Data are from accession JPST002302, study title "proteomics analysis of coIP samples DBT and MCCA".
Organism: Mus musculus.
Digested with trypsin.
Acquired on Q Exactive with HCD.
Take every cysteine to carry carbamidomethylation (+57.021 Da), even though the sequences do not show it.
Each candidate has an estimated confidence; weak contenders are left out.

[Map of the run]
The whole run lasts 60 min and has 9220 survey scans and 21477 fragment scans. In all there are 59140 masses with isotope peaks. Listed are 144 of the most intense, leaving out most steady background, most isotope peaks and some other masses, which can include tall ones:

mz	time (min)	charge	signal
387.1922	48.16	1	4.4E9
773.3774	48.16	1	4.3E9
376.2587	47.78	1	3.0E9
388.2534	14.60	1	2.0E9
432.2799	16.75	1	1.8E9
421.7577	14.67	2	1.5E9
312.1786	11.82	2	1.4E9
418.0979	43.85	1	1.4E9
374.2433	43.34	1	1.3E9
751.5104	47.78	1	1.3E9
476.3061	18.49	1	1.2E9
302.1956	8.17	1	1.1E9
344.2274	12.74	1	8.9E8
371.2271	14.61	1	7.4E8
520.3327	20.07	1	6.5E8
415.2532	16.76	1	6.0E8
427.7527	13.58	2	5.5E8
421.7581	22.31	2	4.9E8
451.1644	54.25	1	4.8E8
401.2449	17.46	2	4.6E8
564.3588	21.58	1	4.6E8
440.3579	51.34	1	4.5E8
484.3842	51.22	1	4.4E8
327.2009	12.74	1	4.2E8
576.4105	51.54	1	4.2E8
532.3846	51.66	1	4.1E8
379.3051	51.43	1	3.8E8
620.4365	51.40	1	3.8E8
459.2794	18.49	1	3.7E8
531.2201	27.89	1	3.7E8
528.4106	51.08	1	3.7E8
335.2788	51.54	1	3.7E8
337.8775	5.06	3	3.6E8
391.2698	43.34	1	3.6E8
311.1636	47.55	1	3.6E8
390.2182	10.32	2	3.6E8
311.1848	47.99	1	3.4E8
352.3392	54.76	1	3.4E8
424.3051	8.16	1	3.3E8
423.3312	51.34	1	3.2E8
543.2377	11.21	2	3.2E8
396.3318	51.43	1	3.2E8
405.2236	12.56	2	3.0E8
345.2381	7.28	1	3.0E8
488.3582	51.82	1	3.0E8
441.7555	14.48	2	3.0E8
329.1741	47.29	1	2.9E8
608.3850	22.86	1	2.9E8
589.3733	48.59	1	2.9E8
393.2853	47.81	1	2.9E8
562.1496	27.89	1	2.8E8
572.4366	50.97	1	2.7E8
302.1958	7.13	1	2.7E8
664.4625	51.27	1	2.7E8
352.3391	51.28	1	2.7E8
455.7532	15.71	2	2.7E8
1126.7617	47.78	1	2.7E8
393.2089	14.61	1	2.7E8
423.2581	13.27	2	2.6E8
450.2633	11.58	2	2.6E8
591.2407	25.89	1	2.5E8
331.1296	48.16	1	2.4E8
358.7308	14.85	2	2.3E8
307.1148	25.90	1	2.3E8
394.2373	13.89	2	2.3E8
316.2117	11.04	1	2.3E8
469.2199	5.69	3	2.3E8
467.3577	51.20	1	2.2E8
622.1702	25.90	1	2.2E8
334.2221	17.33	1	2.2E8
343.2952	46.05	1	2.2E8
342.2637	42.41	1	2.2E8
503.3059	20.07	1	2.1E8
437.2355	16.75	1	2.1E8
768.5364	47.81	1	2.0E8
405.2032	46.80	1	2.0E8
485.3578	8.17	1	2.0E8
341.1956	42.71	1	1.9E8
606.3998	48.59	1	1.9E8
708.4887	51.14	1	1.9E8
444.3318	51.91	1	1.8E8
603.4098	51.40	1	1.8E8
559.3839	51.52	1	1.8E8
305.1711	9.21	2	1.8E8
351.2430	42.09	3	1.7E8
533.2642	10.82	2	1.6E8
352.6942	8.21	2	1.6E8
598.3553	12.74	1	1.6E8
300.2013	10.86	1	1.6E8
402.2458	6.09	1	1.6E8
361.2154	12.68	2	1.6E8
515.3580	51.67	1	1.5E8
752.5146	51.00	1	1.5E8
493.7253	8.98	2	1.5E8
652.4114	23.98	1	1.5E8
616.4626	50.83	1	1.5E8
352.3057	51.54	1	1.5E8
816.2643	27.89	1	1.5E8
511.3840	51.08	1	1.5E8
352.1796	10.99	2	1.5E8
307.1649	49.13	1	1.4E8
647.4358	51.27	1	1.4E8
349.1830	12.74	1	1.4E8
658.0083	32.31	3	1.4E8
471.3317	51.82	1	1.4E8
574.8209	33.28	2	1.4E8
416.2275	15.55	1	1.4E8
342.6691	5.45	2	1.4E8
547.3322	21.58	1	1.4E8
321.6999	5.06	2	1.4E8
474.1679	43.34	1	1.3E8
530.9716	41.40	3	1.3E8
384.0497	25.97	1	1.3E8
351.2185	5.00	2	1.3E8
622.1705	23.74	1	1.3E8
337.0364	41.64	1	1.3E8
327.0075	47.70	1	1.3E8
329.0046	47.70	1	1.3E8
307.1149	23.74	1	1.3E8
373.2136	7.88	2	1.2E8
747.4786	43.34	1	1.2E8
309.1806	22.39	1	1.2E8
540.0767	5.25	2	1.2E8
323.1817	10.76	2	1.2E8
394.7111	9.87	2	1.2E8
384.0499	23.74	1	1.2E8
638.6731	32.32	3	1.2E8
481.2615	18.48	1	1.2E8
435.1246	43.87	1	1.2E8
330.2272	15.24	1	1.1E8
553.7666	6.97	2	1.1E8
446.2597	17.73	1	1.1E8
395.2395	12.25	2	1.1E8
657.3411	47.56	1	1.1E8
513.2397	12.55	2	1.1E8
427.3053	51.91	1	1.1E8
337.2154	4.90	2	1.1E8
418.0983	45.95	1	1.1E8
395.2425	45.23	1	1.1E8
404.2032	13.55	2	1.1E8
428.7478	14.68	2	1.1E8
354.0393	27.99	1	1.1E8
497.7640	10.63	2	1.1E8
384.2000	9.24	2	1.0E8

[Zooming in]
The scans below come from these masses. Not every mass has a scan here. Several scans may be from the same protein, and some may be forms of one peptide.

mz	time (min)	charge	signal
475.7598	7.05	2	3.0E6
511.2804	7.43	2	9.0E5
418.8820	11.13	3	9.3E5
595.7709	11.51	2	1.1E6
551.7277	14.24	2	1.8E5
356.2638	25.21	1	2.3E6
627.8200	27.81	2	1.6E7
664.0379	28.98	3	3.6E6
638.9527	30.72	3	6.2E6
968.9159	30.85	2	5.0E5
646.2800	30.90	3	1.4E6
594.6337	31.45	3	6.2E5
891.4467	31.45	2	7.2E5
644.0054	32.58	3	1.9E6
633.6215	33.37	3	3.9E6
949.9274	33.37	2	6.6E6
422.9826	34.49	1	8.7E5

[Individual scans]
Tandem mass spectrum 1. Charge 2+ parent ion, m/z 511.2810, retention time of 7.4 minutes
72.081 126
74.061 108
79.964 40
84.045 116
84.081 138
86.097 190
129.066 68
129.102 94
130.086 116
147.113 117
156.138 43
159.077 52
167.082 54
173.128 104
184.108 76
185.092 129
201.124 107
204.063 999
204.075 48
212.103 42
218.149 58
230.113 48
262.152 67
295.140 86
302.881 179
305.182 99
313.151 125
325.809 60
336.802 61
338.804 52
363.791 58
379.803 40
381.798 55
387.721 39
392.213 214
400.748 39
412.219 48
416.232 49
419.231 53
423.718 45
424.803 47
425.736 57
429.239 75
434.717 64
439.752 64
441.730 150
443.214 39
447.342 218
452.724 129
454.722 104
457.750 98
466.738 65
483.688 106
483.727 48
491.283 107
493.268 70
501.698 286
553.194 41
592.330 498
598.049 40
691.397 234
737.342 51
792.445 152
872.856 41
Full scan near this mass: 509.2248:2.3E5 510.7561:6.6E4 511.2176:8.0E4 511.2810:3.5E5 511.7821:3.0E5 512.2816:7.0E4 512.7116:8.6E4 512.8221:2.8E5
ID: AGTTVTVSSAK
Estimated confidence: high
Protein: a variant or close relative of Igh protein (Igh, I6L985)
Labelled peaks: [(72.081, "immonium V"), (74.061, "immonium T"), (84.081, "immonium K-NH3"), (129.066, "b2+"), (129.102, "y1-H2O+"), (130.086, "y1-NH3+"), (147.113, "y1+"), (201.124, "y2-NH3+"), (212.103, "b3-H2O+"), (218.149, "y2+"), (230.113, "b3+"), (305.182, "y3+"), (313.151, "b4-H2O+"), (387.721, "y8-H2O++"), (392.213, "y4+"), (412.219, "b5-H2O+"), (491.283, "y5+"), (592.330, "y6+"), (691.397, "y7+"), (792.445, "y8+")]

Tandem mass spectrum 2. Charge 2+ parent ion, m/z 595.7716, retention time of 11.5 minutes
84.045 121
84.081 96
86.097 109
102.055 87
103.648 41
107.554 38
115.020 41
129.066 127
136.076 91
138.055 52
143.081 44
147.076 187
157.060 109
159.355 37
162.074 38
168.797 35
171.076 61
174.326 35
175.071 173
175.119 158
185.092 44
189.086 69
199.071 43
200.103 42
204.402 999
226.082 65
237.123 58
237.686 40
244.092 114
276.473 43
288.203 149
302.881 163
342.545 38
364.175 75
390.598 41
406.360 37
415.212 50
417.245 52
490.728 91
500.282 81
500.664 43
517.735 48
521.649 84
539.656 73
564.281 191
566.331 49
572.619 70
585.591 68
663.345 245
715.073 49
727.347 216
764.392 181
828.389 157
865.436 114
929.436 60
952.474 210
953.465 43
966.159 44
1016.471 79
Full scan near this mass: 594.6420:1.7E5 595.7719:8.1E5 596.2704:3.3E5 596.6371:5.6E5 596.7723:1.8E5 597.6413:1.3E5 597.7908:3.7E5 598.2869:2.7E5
ID: SSSTTYM[+15.9949]ELR
Estimated confidence: medium
Labelled peaks: [(84.045, "immonium E-H2O"), (86.097, "immonium L/I"), (102.055, "immonium E"), (136.076, "immonium Y"), (147.076, "a2+"), (157.060, "b2-H2O+"), (175.071, "b2+"), (175.119, "y1+"), (244.092, "b3-H2O+"), (288.203, "y2+"), (364.175, "y5++"), (417.245, "y3+"), (500.282, "y4-CH4SO+"), (564.281, "y4+"), (663.345, "y5-CH4SO+"), (727.347, "y5+"), (764.392, "y6-CH4SO+"), (828.389, "y6+"), (865.436, "y7-CH4SO+"), (929.436, "y7+"), (952.474, "y8-CH4SO+"), (1016.471, "y8+")]

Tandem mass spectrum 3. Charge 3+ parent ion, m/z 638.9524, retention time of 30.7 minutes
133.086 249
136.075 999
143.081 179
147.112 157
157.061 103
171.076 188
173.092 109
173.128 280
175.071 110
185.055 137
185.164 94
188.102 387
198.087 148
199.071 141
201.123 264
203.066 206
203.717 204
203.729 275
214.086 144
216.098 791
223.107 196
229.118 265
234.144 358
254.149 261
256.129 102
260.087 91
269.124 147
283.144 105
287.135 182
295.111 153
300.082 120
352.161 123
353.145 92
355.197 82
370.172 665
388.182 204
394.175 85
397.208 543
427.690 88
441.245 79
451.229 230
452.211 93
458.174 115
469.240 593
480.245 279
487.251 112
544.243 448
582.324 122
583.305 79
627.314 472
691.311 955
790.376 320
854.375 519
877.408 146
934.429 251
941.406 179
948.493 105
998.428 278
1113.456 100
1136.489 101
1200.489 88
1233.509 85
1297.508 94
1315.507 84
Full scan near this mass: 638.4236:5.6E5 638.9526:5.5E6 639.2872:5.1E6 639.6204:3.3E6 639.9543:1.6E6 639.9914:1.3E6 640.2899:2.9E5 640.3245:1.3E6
ID: NTATVLDSDGSYFM[+15.9949]YSK
Estimated confidence: high
Protein: Igh protein (Igh, Q58E56)
Labelled peaks: [(136.075, "immonium Y"), (147.112, "y1+"), (173.092, "internal TA"), (173.128, "internal TV-CO"), (175.071, "internal DS-CO"), (185.055, "internal DS-H2O"), (188.102, "a2+"), (198.087, "b2-H2O+"), (199.071, "b2-NH3+"), (201.123, "internal TV"), (203.066, "internal DS"), (216.098, "b2+"), (229.118, "internal LD"), (234.144, "y2+"), (260.087, "internal SDG"), (269.124, "b3-H2O+"), (287.135, "b3+"), (295.111, "internal FM[+15.9949]"), (370.172, "b4-H2O+"), (388.182, "b4+"), (397.208, "y3+"), (427.690, "y6++"), (458.174, "internal YFM[+15.9949]"), (469.240, "b5-H2O+"), (480.245, "y4-CH4SO+"), (487.251, "b5+"), (544.243, "y4+"), (582.324, "b6-H2O+"), (583.305, "b6-NH3+"), (627.314, "y5-CH4SO+"), (691.311, "y5+"), (790.376, "y6-CH4SO+"), (854.375, "y6+"), (877.408, "y7-CH4SO+"), (934.429, "y8-CH4SO+"), (941.406, "y7+"), (998.428, "y8+"), (1113.456, "y9+"), (1136.489, "y10-CH4SO+"), (1200.489, "y10+"), (1297.508, "y11-H2O+"), (1315.507, "y11+")]

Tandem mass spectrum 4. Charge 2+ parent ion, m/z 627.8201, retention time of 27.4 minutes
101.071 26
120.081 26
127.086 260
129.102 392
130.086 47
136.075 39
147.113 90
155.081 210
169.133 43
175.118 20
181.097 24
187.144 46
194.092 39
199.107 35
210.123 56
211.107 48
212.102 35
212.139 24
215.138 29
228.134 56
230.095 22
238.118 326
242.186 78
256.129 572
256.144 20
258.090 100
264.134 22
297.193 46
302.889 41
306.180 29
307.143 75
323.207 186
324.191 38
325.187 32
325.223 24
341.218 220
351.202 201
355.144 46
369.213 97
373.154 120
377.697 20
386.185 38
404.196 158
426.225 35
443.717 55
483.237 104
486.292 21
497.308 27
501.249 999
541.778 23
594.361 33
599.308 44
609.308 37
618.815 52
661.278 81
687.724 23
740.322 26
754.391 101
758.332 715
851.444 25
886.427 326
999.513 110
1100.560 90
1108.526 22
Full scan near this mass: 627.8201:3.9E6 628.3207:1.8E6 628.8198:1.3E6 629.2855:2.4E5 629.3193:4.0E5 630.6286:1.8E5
ID: GPTIKPCPPCK
Estimated confidence: high
Protein: Immunoglobulin heavy constant gamma 2A (Ighg2a, P01865) (or a close relative)
Labelled peaks: [(127.086, "a2+"), (129.102, "y1-H2O+"), (130.086, "y1-NH3+"), (147.113, "y1+"), (155.081, "b2+"), (181.097, "internal PT-H2O"), (187.144, "internal TI-CO"), (199.107, "internal PT"), (215.138, "internal TI"), (228.134, "a3+"), (230.095, "internal PC-CO"), (238.118, "b3-H2O+"), (242.186, "internal IK"), (256.129, "b3+"), (258.090, "internal PC"), (307.143, "y2+"), (341.218, "a4+"), (351.202, "b4-H2O+"), (355.144, "internal PCP"), (369.213, "b4+"), (377.697, "b7++"), (386.185, "y3-H2O+"), (404.196, "y3+"), (426.225, "b8++"), (443.717, "y7++"), (483.237, "y4-H2O+"), (497.308, "b5+"), (501.249, "y4+"), (541.778, "y9-H2O++"), (594.361, "b6+"), (599.308, "y10++"), (618.815, "parent-H2O++"), (661.278, "y5+"), (754.391, "b7+"), (758.332, "y6+"), (851.444, "b8+"), (886.427, "y7+"), (999.513, "y8+"), (1100.560, "y9+"), (1108.526, "b10+")]

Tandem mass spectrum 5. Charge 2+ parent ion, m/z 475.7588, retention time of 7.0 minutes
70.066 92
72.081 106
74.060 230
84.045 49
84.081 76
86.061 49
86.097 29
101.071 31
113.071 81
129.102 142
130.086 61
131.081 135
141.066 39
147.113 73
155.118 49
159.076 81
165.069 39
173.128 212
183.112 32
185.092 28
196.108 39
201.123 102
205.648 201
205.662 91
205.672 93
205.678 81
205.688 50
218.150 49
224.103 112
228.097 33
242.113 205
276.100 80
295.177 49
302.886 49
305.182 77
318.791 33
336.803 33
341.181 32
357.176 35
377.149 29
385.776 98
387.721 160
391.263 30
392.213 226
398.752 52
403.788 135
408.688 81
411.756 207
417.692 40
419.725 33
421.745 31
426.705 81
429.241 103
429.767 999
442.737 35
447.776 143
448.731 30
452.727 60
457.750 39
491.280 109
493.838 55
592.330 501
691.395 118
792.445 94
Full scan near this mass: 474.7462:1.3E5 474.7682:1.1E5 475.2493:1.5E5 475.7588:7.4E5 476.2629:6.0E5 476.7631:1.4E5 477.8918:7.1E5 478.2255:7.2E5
Compared with scan 1, the neutral mass is about 71.04 Da lighter. Shared peaks include that scan's y1+, y2+, y3+, y4+, y5+, y6+, y7+ and y8+.
ID: GTTVTVSSAK
Estimated confidence: high
Protein: a variant or close relative of Igh protein (Igh, Q58E56)
Labelled peaks: [(72.081, "immonium V"), (74.060, "immonium T"), (84.081, "immonium K-NH3"), (129.102, "y1-H2O+"), (130.086, "y1-NH3+"), (131.081, "a2+"), (141.066, "b2-H2O+"), (147.113, "y1+"), (159.076, "b2+"), (201.123, "y2-NH3+"), (218.150, "y2+"), (242.113, "b3-H2O+"), (305.182, "y3+"), (341.181, "b4-H2O+"), (387.721, "y8-H2O++"), (392.213, "y4+"), (491.280, "y5+"), (592.330, "y6+"), (691.395, "y7+"), (792.445, "y8+")]

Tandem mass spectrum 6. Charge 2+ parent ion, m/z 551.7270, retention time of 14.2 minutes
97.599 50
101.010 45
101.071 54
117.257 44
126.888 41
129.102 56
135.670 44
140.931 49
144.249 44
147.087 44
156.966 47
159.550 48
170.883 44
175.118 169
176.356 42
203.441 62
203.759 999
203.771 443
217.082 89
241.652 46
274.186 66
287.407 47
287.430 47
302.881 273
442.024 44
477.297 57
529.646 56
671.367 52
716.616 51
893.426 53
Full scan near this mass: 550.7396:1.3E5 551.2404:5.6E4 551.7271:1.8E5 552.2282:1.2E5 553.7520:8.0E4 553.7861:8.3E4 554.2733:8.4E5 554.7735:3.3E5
ID: no peptide assigned

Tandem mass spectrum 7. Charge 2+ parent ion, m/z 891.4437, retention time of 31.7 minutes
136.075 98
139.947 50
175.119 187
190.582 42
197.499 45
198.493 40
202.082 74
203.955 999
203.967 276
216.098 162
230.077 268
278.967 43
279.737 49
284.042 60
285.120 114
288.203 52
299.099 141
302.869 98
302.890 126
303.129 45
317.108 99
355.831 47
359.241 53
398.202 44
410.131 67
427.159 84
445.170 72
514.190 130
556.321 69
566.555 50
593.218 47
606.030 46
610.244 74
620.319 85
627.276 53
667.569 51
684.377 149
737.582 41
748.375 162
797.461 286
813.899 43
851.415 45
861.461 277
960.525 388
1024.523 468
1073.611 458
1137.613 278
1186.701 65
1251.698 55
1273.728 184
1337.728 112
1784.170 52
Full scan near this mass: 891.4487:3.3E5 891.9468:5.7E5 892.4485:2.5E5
ID: DNSQSILYLQM[+15.9949]NALR
Estimated confidence: high
Protein: Igh protein (Igh, I6L985)
Labelled peaks: [(136.075, "immonium Y"), (175.119, "y1+"), (202.082, "a2+"), (230.077, "b2+"), (285.120, "internal SQS-H2O"), (288.203, "y2+"), (299.099, "b3-H2O+"), (303.129, "internal SQS"), (317.108, "b3+"), (359.241, "y3+"), (427.159, "b4-H2O+"), (445.170, "b4+"), (514.190, "b5-H2O+"), (556.321, "y5-CH4SO+"), (620.319, "y5+"), (627.276, "b6-H2O+"), (684.377, "y6-CH4SO+"), (748.375, "y6+"), (797.461, "y7-CH4SO+"), (861.461, "y7+"), (960.525, "y8-CH4SO+"), (1024.523, "y8+"), (1073.611, "y9-CH4SO+"), (1137.613, "y9+"), (1186.701, "y10-CH4SO+"), (1273.728, "y11-CH4SO+"), (1337.728, "y11+")]

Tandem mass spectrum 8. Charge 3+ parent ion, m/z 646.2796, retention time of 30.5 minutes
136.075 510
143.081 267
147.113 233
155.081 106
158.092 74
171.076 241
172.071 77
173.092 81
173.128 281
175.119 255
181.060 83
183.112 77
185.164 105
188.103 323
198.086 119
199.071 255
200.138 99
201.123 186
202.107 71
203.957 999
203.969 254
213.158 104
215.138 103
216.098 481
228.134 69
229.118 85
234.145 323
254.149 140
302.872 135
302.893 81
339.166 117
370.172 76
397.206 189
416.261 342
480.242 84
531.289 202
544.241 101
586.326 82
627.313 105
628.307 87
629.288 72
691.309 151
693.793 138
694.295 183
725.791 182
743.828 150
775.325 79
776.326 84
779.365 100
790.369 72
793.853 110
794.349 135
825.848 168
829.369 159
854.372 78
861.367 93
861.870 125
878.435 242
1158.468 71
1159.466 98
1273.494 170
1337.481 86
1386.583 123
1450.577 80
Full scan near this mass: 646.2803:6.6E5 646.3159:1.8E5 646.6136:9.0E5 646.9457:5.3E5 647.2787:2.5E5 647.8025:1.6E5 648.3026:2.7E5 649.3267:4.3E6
Against scan 3, this peptide measures about 21.98 Da heavier. Shared peaks include that scan's b2+, y1+, y2+, y3+, y4+, y5+ and y6+. Shifted by that mass: that scan's y11+ to 1337.481.
ID: NTATVLDSDGSYFM[+15.9949]YSK with a sodium ion in place of a proton (+21.982 Da); the site is not settled
Estimated confidence: fairly high
Protein: Igh protein (Igh, Q58E56)
Labelled peaks: [(136.075, "immonium Y"), (147.113, "y1+"), (188.103, "a2+"), (198.086, "b2-H2O+"), (199.071, "b2-NH3+"), (216.098, "b2+"), (234.145, "y2+"), (370.172, "b4-H2O+"), (397.206, "y3+"), (480.242, "y4-CH4SO+"), (544.241, "y4+"), (627.313, "y5-CH4SO+"), (691.309, "y5+"), (693.793, "y12-CH4SO++"), (694.295, "y12-CH4SO++ iso1"), (725.791, "y12++"), (775.325, "y13++"), (790.369, "y6-CH4SO+"), (793.853, "y14-CH4SO++"), (794.349, "y14-CH4SO++ iso1"), (825.848, "y14++"), (829.369, "y15-CH4SO++"), (854.372, "y6+"), (861.367, "y15++"), (861.870, "y15++ iso1"), (1273.494, "y11-CH4SO+"), (1337.481, "y11+"), (1386.583, "y12-CH4SO+"), (1450.577, "y12+")]

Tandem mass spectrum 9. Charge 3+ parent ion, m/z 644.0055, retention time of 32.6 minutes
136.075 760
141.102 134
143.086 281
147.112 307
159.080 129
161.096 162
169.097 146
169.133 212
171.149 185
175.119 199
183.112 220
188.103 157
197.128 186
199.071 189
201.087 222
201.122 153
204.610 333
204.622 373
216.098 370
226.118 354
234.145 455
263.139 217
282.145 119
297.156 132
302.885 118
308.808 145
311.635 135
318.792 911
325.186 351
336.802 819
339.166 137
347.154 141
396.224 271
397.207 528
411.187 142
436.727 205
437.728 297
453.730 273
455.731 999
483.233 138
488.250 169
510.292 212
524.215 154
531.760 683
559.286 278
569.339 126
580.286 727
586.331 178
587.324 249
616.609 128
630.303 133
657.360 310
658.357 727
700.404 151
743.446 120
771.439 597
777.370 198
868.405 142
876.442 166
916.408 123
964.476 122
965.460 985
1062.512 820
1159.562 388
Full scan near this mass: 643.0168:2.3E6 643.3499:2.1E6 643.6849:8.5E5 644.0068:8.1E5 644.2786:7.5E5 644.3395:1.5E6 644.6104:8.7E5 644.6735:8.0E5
ID: APQVYVLPPPAEEM[+31.9898]TKK
Estimated confidence: medium
Protein: Igh protein (Igh, Q58E56), if the peptide is right
Labelled peaks: [(136.075, "immonium Y"), (141.102, "a2+"), (147.112, "y1+"), (169.097, "b2+"), (297.156, "b3+"), (325.186, "internal PQV"), (396.224, "b4+"), (483.233, "y8++"), (488.250, "internal PQVY"), (531.760, "y9++"), (559.286, "b5+"), (580.286, "y10++"), (658.357, "b6+"), (700.404, "internal PQVYVL"), (743.446, "a7+"), (771.439, "b7+"), (868.405, "y7+"), (965.460, "y8+"), (1062.512, "y9+"), (1159.562, "y10+")]

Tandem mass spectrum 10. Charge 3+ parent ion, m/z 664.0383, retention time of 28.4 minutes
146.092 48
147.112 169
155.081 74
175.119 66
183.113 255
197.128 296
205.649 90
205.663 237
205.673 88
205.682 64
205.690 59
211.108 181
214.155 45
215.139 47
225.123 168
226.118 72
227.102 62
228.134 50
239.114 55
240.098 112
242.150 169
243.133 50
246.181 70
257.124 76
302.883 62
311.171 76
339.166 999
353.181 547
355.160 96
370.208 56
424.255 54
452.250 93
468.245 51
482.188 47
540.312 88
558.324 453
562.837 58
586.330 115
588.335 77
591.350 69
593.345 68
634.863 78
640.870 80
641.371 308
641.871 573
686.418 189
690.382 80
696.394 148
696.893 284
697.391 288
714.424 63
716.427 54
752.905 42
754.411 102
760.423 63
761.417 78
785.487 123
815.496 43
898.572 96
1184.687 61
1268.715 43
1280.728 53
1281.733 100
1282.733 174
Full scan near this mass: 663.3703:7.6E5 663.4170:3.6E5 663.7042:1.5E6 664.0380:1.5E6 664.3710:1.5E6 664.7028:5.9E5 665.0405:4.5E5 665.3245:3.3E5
ID: [-17.0265]-QVQLQQPGTELVKPGASVK
Estimated confidence: high
Protein: Ig heavy chain V region 23 (P01748)
Labelled peaks: [(147.112, "y1+"), (155.081, "internal PG"), (183.113, "a2+"), (211.108, "b2+"), (214.155, "internal QL-CO"), (215.139, "internal EL-CO"), (225.123, "internal EL-H2O"), (226.118, "internal QP"), (228.134, "internal VQ"), (242.150, "internal QL"), (243.133, "internal EL"), (246.181, "y2+"), (257.124, "internal QQ"), (311.171, "a3+"), (339.166, "b3+"), (370.208, "internal QLQ"), (424.255, "a4+"), (452.250, "b4+"), (540.312, "y6-H2O+"), (558.324, "y6+"), (593.345, "y12++"), (641.871, "y13++"), (686.418, "y7+"), (696.893, "y14-H2O++"), (697.391, "y14-NH3++"), (761.417, "y15-NH3++"), (785.487, "y8+"), (898.572, "y9+"), (1282.733, "y13+")]

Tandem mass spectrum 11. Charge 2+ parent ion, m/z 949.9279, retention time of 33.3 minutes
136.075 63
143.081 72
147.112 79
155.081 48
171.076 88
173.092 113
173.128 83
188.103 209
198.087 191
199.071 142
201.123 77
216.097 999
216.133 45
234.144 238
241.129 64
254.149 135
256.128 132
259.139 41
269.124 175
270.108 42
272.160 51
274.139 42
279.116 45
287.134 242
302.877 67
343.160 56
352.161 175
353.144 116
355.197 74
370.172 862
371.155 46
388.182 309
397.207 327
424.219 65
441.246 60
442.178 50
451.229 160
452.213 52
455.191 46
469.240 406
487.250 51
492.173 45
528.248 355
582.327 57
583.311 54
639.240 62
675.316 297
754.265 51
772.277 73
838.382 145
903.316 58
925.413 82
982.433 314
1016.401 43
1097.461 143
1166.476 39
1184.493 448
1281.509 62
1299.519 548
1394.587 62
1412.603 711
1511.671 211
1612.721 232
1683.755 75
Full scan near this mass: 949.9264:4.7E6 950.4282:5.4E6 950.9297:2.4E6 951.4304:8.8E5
Against scan 3, the neutral mass is about 15.99 Da lighter. Shared peaks include scan 3's b2+, b3+, b4+, b5+, y1+, y2+ and y3+. Moved by the same mass: that scan's y4+ to 528.248, y5+ to 675.316, y6+ to 838.382, y7+ to 925.413, y8+ to 982.433.
ID: NTATVLDSDGSYFMYSK
Estimated confidence: high
Protein: Igh protein (Igh, Q58E56)
Labelled peaks: [(136.075, "immonium Y"), (147.112, "y1+"), (155.081, "internal TA-H2O"), (173.092, "internal TA"), (173.128, "internal TV-CO"), (188.103, "a2+"), (198.087, "b2-H2O+"), (199.071, "b2-NH3+"), (201.123, "internal TV"), (216.097, "b2+"), (216.133, "y2-H2O+"), (234.144, "y2+"), (254.149, "internal ATV-H2O"), (256.128, "internal TAT-H2O"), (259.139, "a3+"), (269.124, "b3-H2O+"), (270.108, "b3-NH3+"), (272.160, "internal ATV"), (274.139, "internal TAT"), (279.116, "internal FM"), (287.134, "b3+"), (370.172, "b4-H2O+"), (371.155, "b4-NH3+"), (388.182, "b4+"), (397.207, "y3+"), (442.178, "internal YFM"), (455.191, "internal GSYF"), (469.240, "b5-H2O+"), (487.250, "b5+"), (528.248, "y4+"), (582.327, "b6-H2O+"), (583.311, "b6-NH3+"), (675.316, "y5+"), (838.382, "y6+"), (925.413, "y7+"), (982.433, "y8+"), (1097.461, "y9+"), (1166.476, "y10-H2O+"), (1184.493, "y10+"), (1281.509, "y11-H2O+"), (1299.519, "y11+"), (1394.587, "y12-H2O+"), (1412.603, "y12+"), (1511.671, "y13+"), (1612.721, "y14+"), (1683.755, "y15+")]

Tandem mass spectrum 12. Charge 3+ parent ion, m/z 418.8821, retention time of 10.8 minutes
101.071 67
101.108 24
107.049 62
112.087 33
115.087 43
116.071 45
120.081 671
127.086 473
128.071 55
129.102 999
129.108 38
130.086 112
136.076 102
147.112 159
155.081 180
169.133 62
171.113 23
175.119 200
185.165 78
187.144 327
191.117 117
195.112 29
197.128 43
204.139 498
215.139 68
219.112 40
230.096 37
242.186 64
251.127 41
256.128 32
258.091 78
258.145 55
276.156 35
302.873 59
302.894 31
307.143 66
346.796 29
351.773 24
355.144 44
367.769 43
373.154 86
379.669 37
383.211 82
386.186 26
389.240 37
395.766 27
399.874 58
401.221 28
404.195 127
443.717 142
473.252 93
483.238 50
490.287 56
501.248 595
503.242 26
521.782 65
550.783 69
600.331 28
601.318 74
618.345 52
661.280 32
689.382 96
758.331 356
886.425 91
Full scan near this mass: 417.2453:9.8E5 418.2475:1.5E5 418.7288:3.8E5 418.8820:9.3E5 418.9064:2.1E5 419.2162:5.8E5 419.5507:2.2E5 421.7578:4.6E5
Same neutral mass as scan 4, at another charge, but 17 min earlier. The peaks in common include that scan's y1+, y2+, y3+, y4+, y5+, y6+, y7+ and y7++.
ID: GPTIKPCPPCK
Estimated confidence: high
Protein: Immunoglobulin heavy constant gamma 2A (Ighg2a, P01865) (or a close relative)
Labelled peaks: [(101.108, "immonium K"), (127.086, "a2+"), (129.102, "y1-H2O+"), (130.086, "y1-NH3+"), (147.112, "y1+"), (155.081, "b2+"), (251.127, "y4++"), (256.128, "b3+"), (307.143, "y2+"), (355.144, "internal PCP"), (379.669, "y6++"), (386.186, "y3-H2O+"), (399.874, "y10+++"), (404.195, "y3+"), (443.717, "y7++"), (483.238, "y4-H2O+"), (501.248, "y4+"), (550.783, "y9++"), (661.280, "y5+"), (758.331, "y6+"), (886.425, "y7+")]

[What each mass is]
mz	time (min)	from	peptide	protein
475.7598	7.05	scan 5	GTTVTVSSAK	a variant or close relative of Igh
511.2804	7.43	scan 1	AGTTVTVSSAK	a variant or close relative of Igh
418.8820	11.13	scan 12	GPTIKPCPPCK	Ighg2a (or a close relative)
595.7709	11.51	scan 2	SSSTTYM[+15.9949]ELR (uncertain)	-
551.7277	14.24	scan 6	unknown	-
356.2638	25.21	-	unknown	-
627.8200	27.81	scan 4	GPTIKPCPPCK	Ighg2a (or a close relative)
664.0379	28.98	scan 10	[-17.0265]-QVQLQQPGTELVKPGASVK	Ig heavy chain V region 23 (P01748)
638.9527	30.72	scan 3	NTATVLDSDGSYFM[+15.9949]YSK	Igh
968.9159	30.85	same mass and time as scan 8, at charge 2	NTATVLDSDGSYFM[+15.9949]YSK plus a sodium ion in place of a proton (+21.982 Da), site not determined	Igh
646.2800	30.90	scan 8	NTATVLDSDGSYFM[+15.9949]YSK plus a sodium ion in place of a proton (+21.982 Da), site not determined	Igh
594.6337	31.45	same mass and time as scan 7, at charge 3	DNSQSILYLQM[+15.9949]NALR	Igh
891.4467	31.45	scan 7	DNSQSILYLQM[+15.9949]NALR	Igh
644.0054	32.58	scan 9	APQVYVLPPPAEEM[+31.9898]TKK (uncertain)	Igh, if the peptide is right
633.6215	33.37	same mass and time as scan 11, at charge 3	NTATVLDSDGSYFMYSK	Igh
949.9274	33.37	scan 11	NTATVLDSDGSYFMYSK	Igh
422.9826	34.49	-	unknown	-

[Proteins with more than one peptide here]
- Scans 1 and 7: 2 peptides of Igh protein (Igh, I6L985) or of its close relatives.
- Scans 3, 5, 8 and 11: 2 peptides of Igh protein (Igh, Q58E56) or of its close relatives. Scan 9 may belong here too.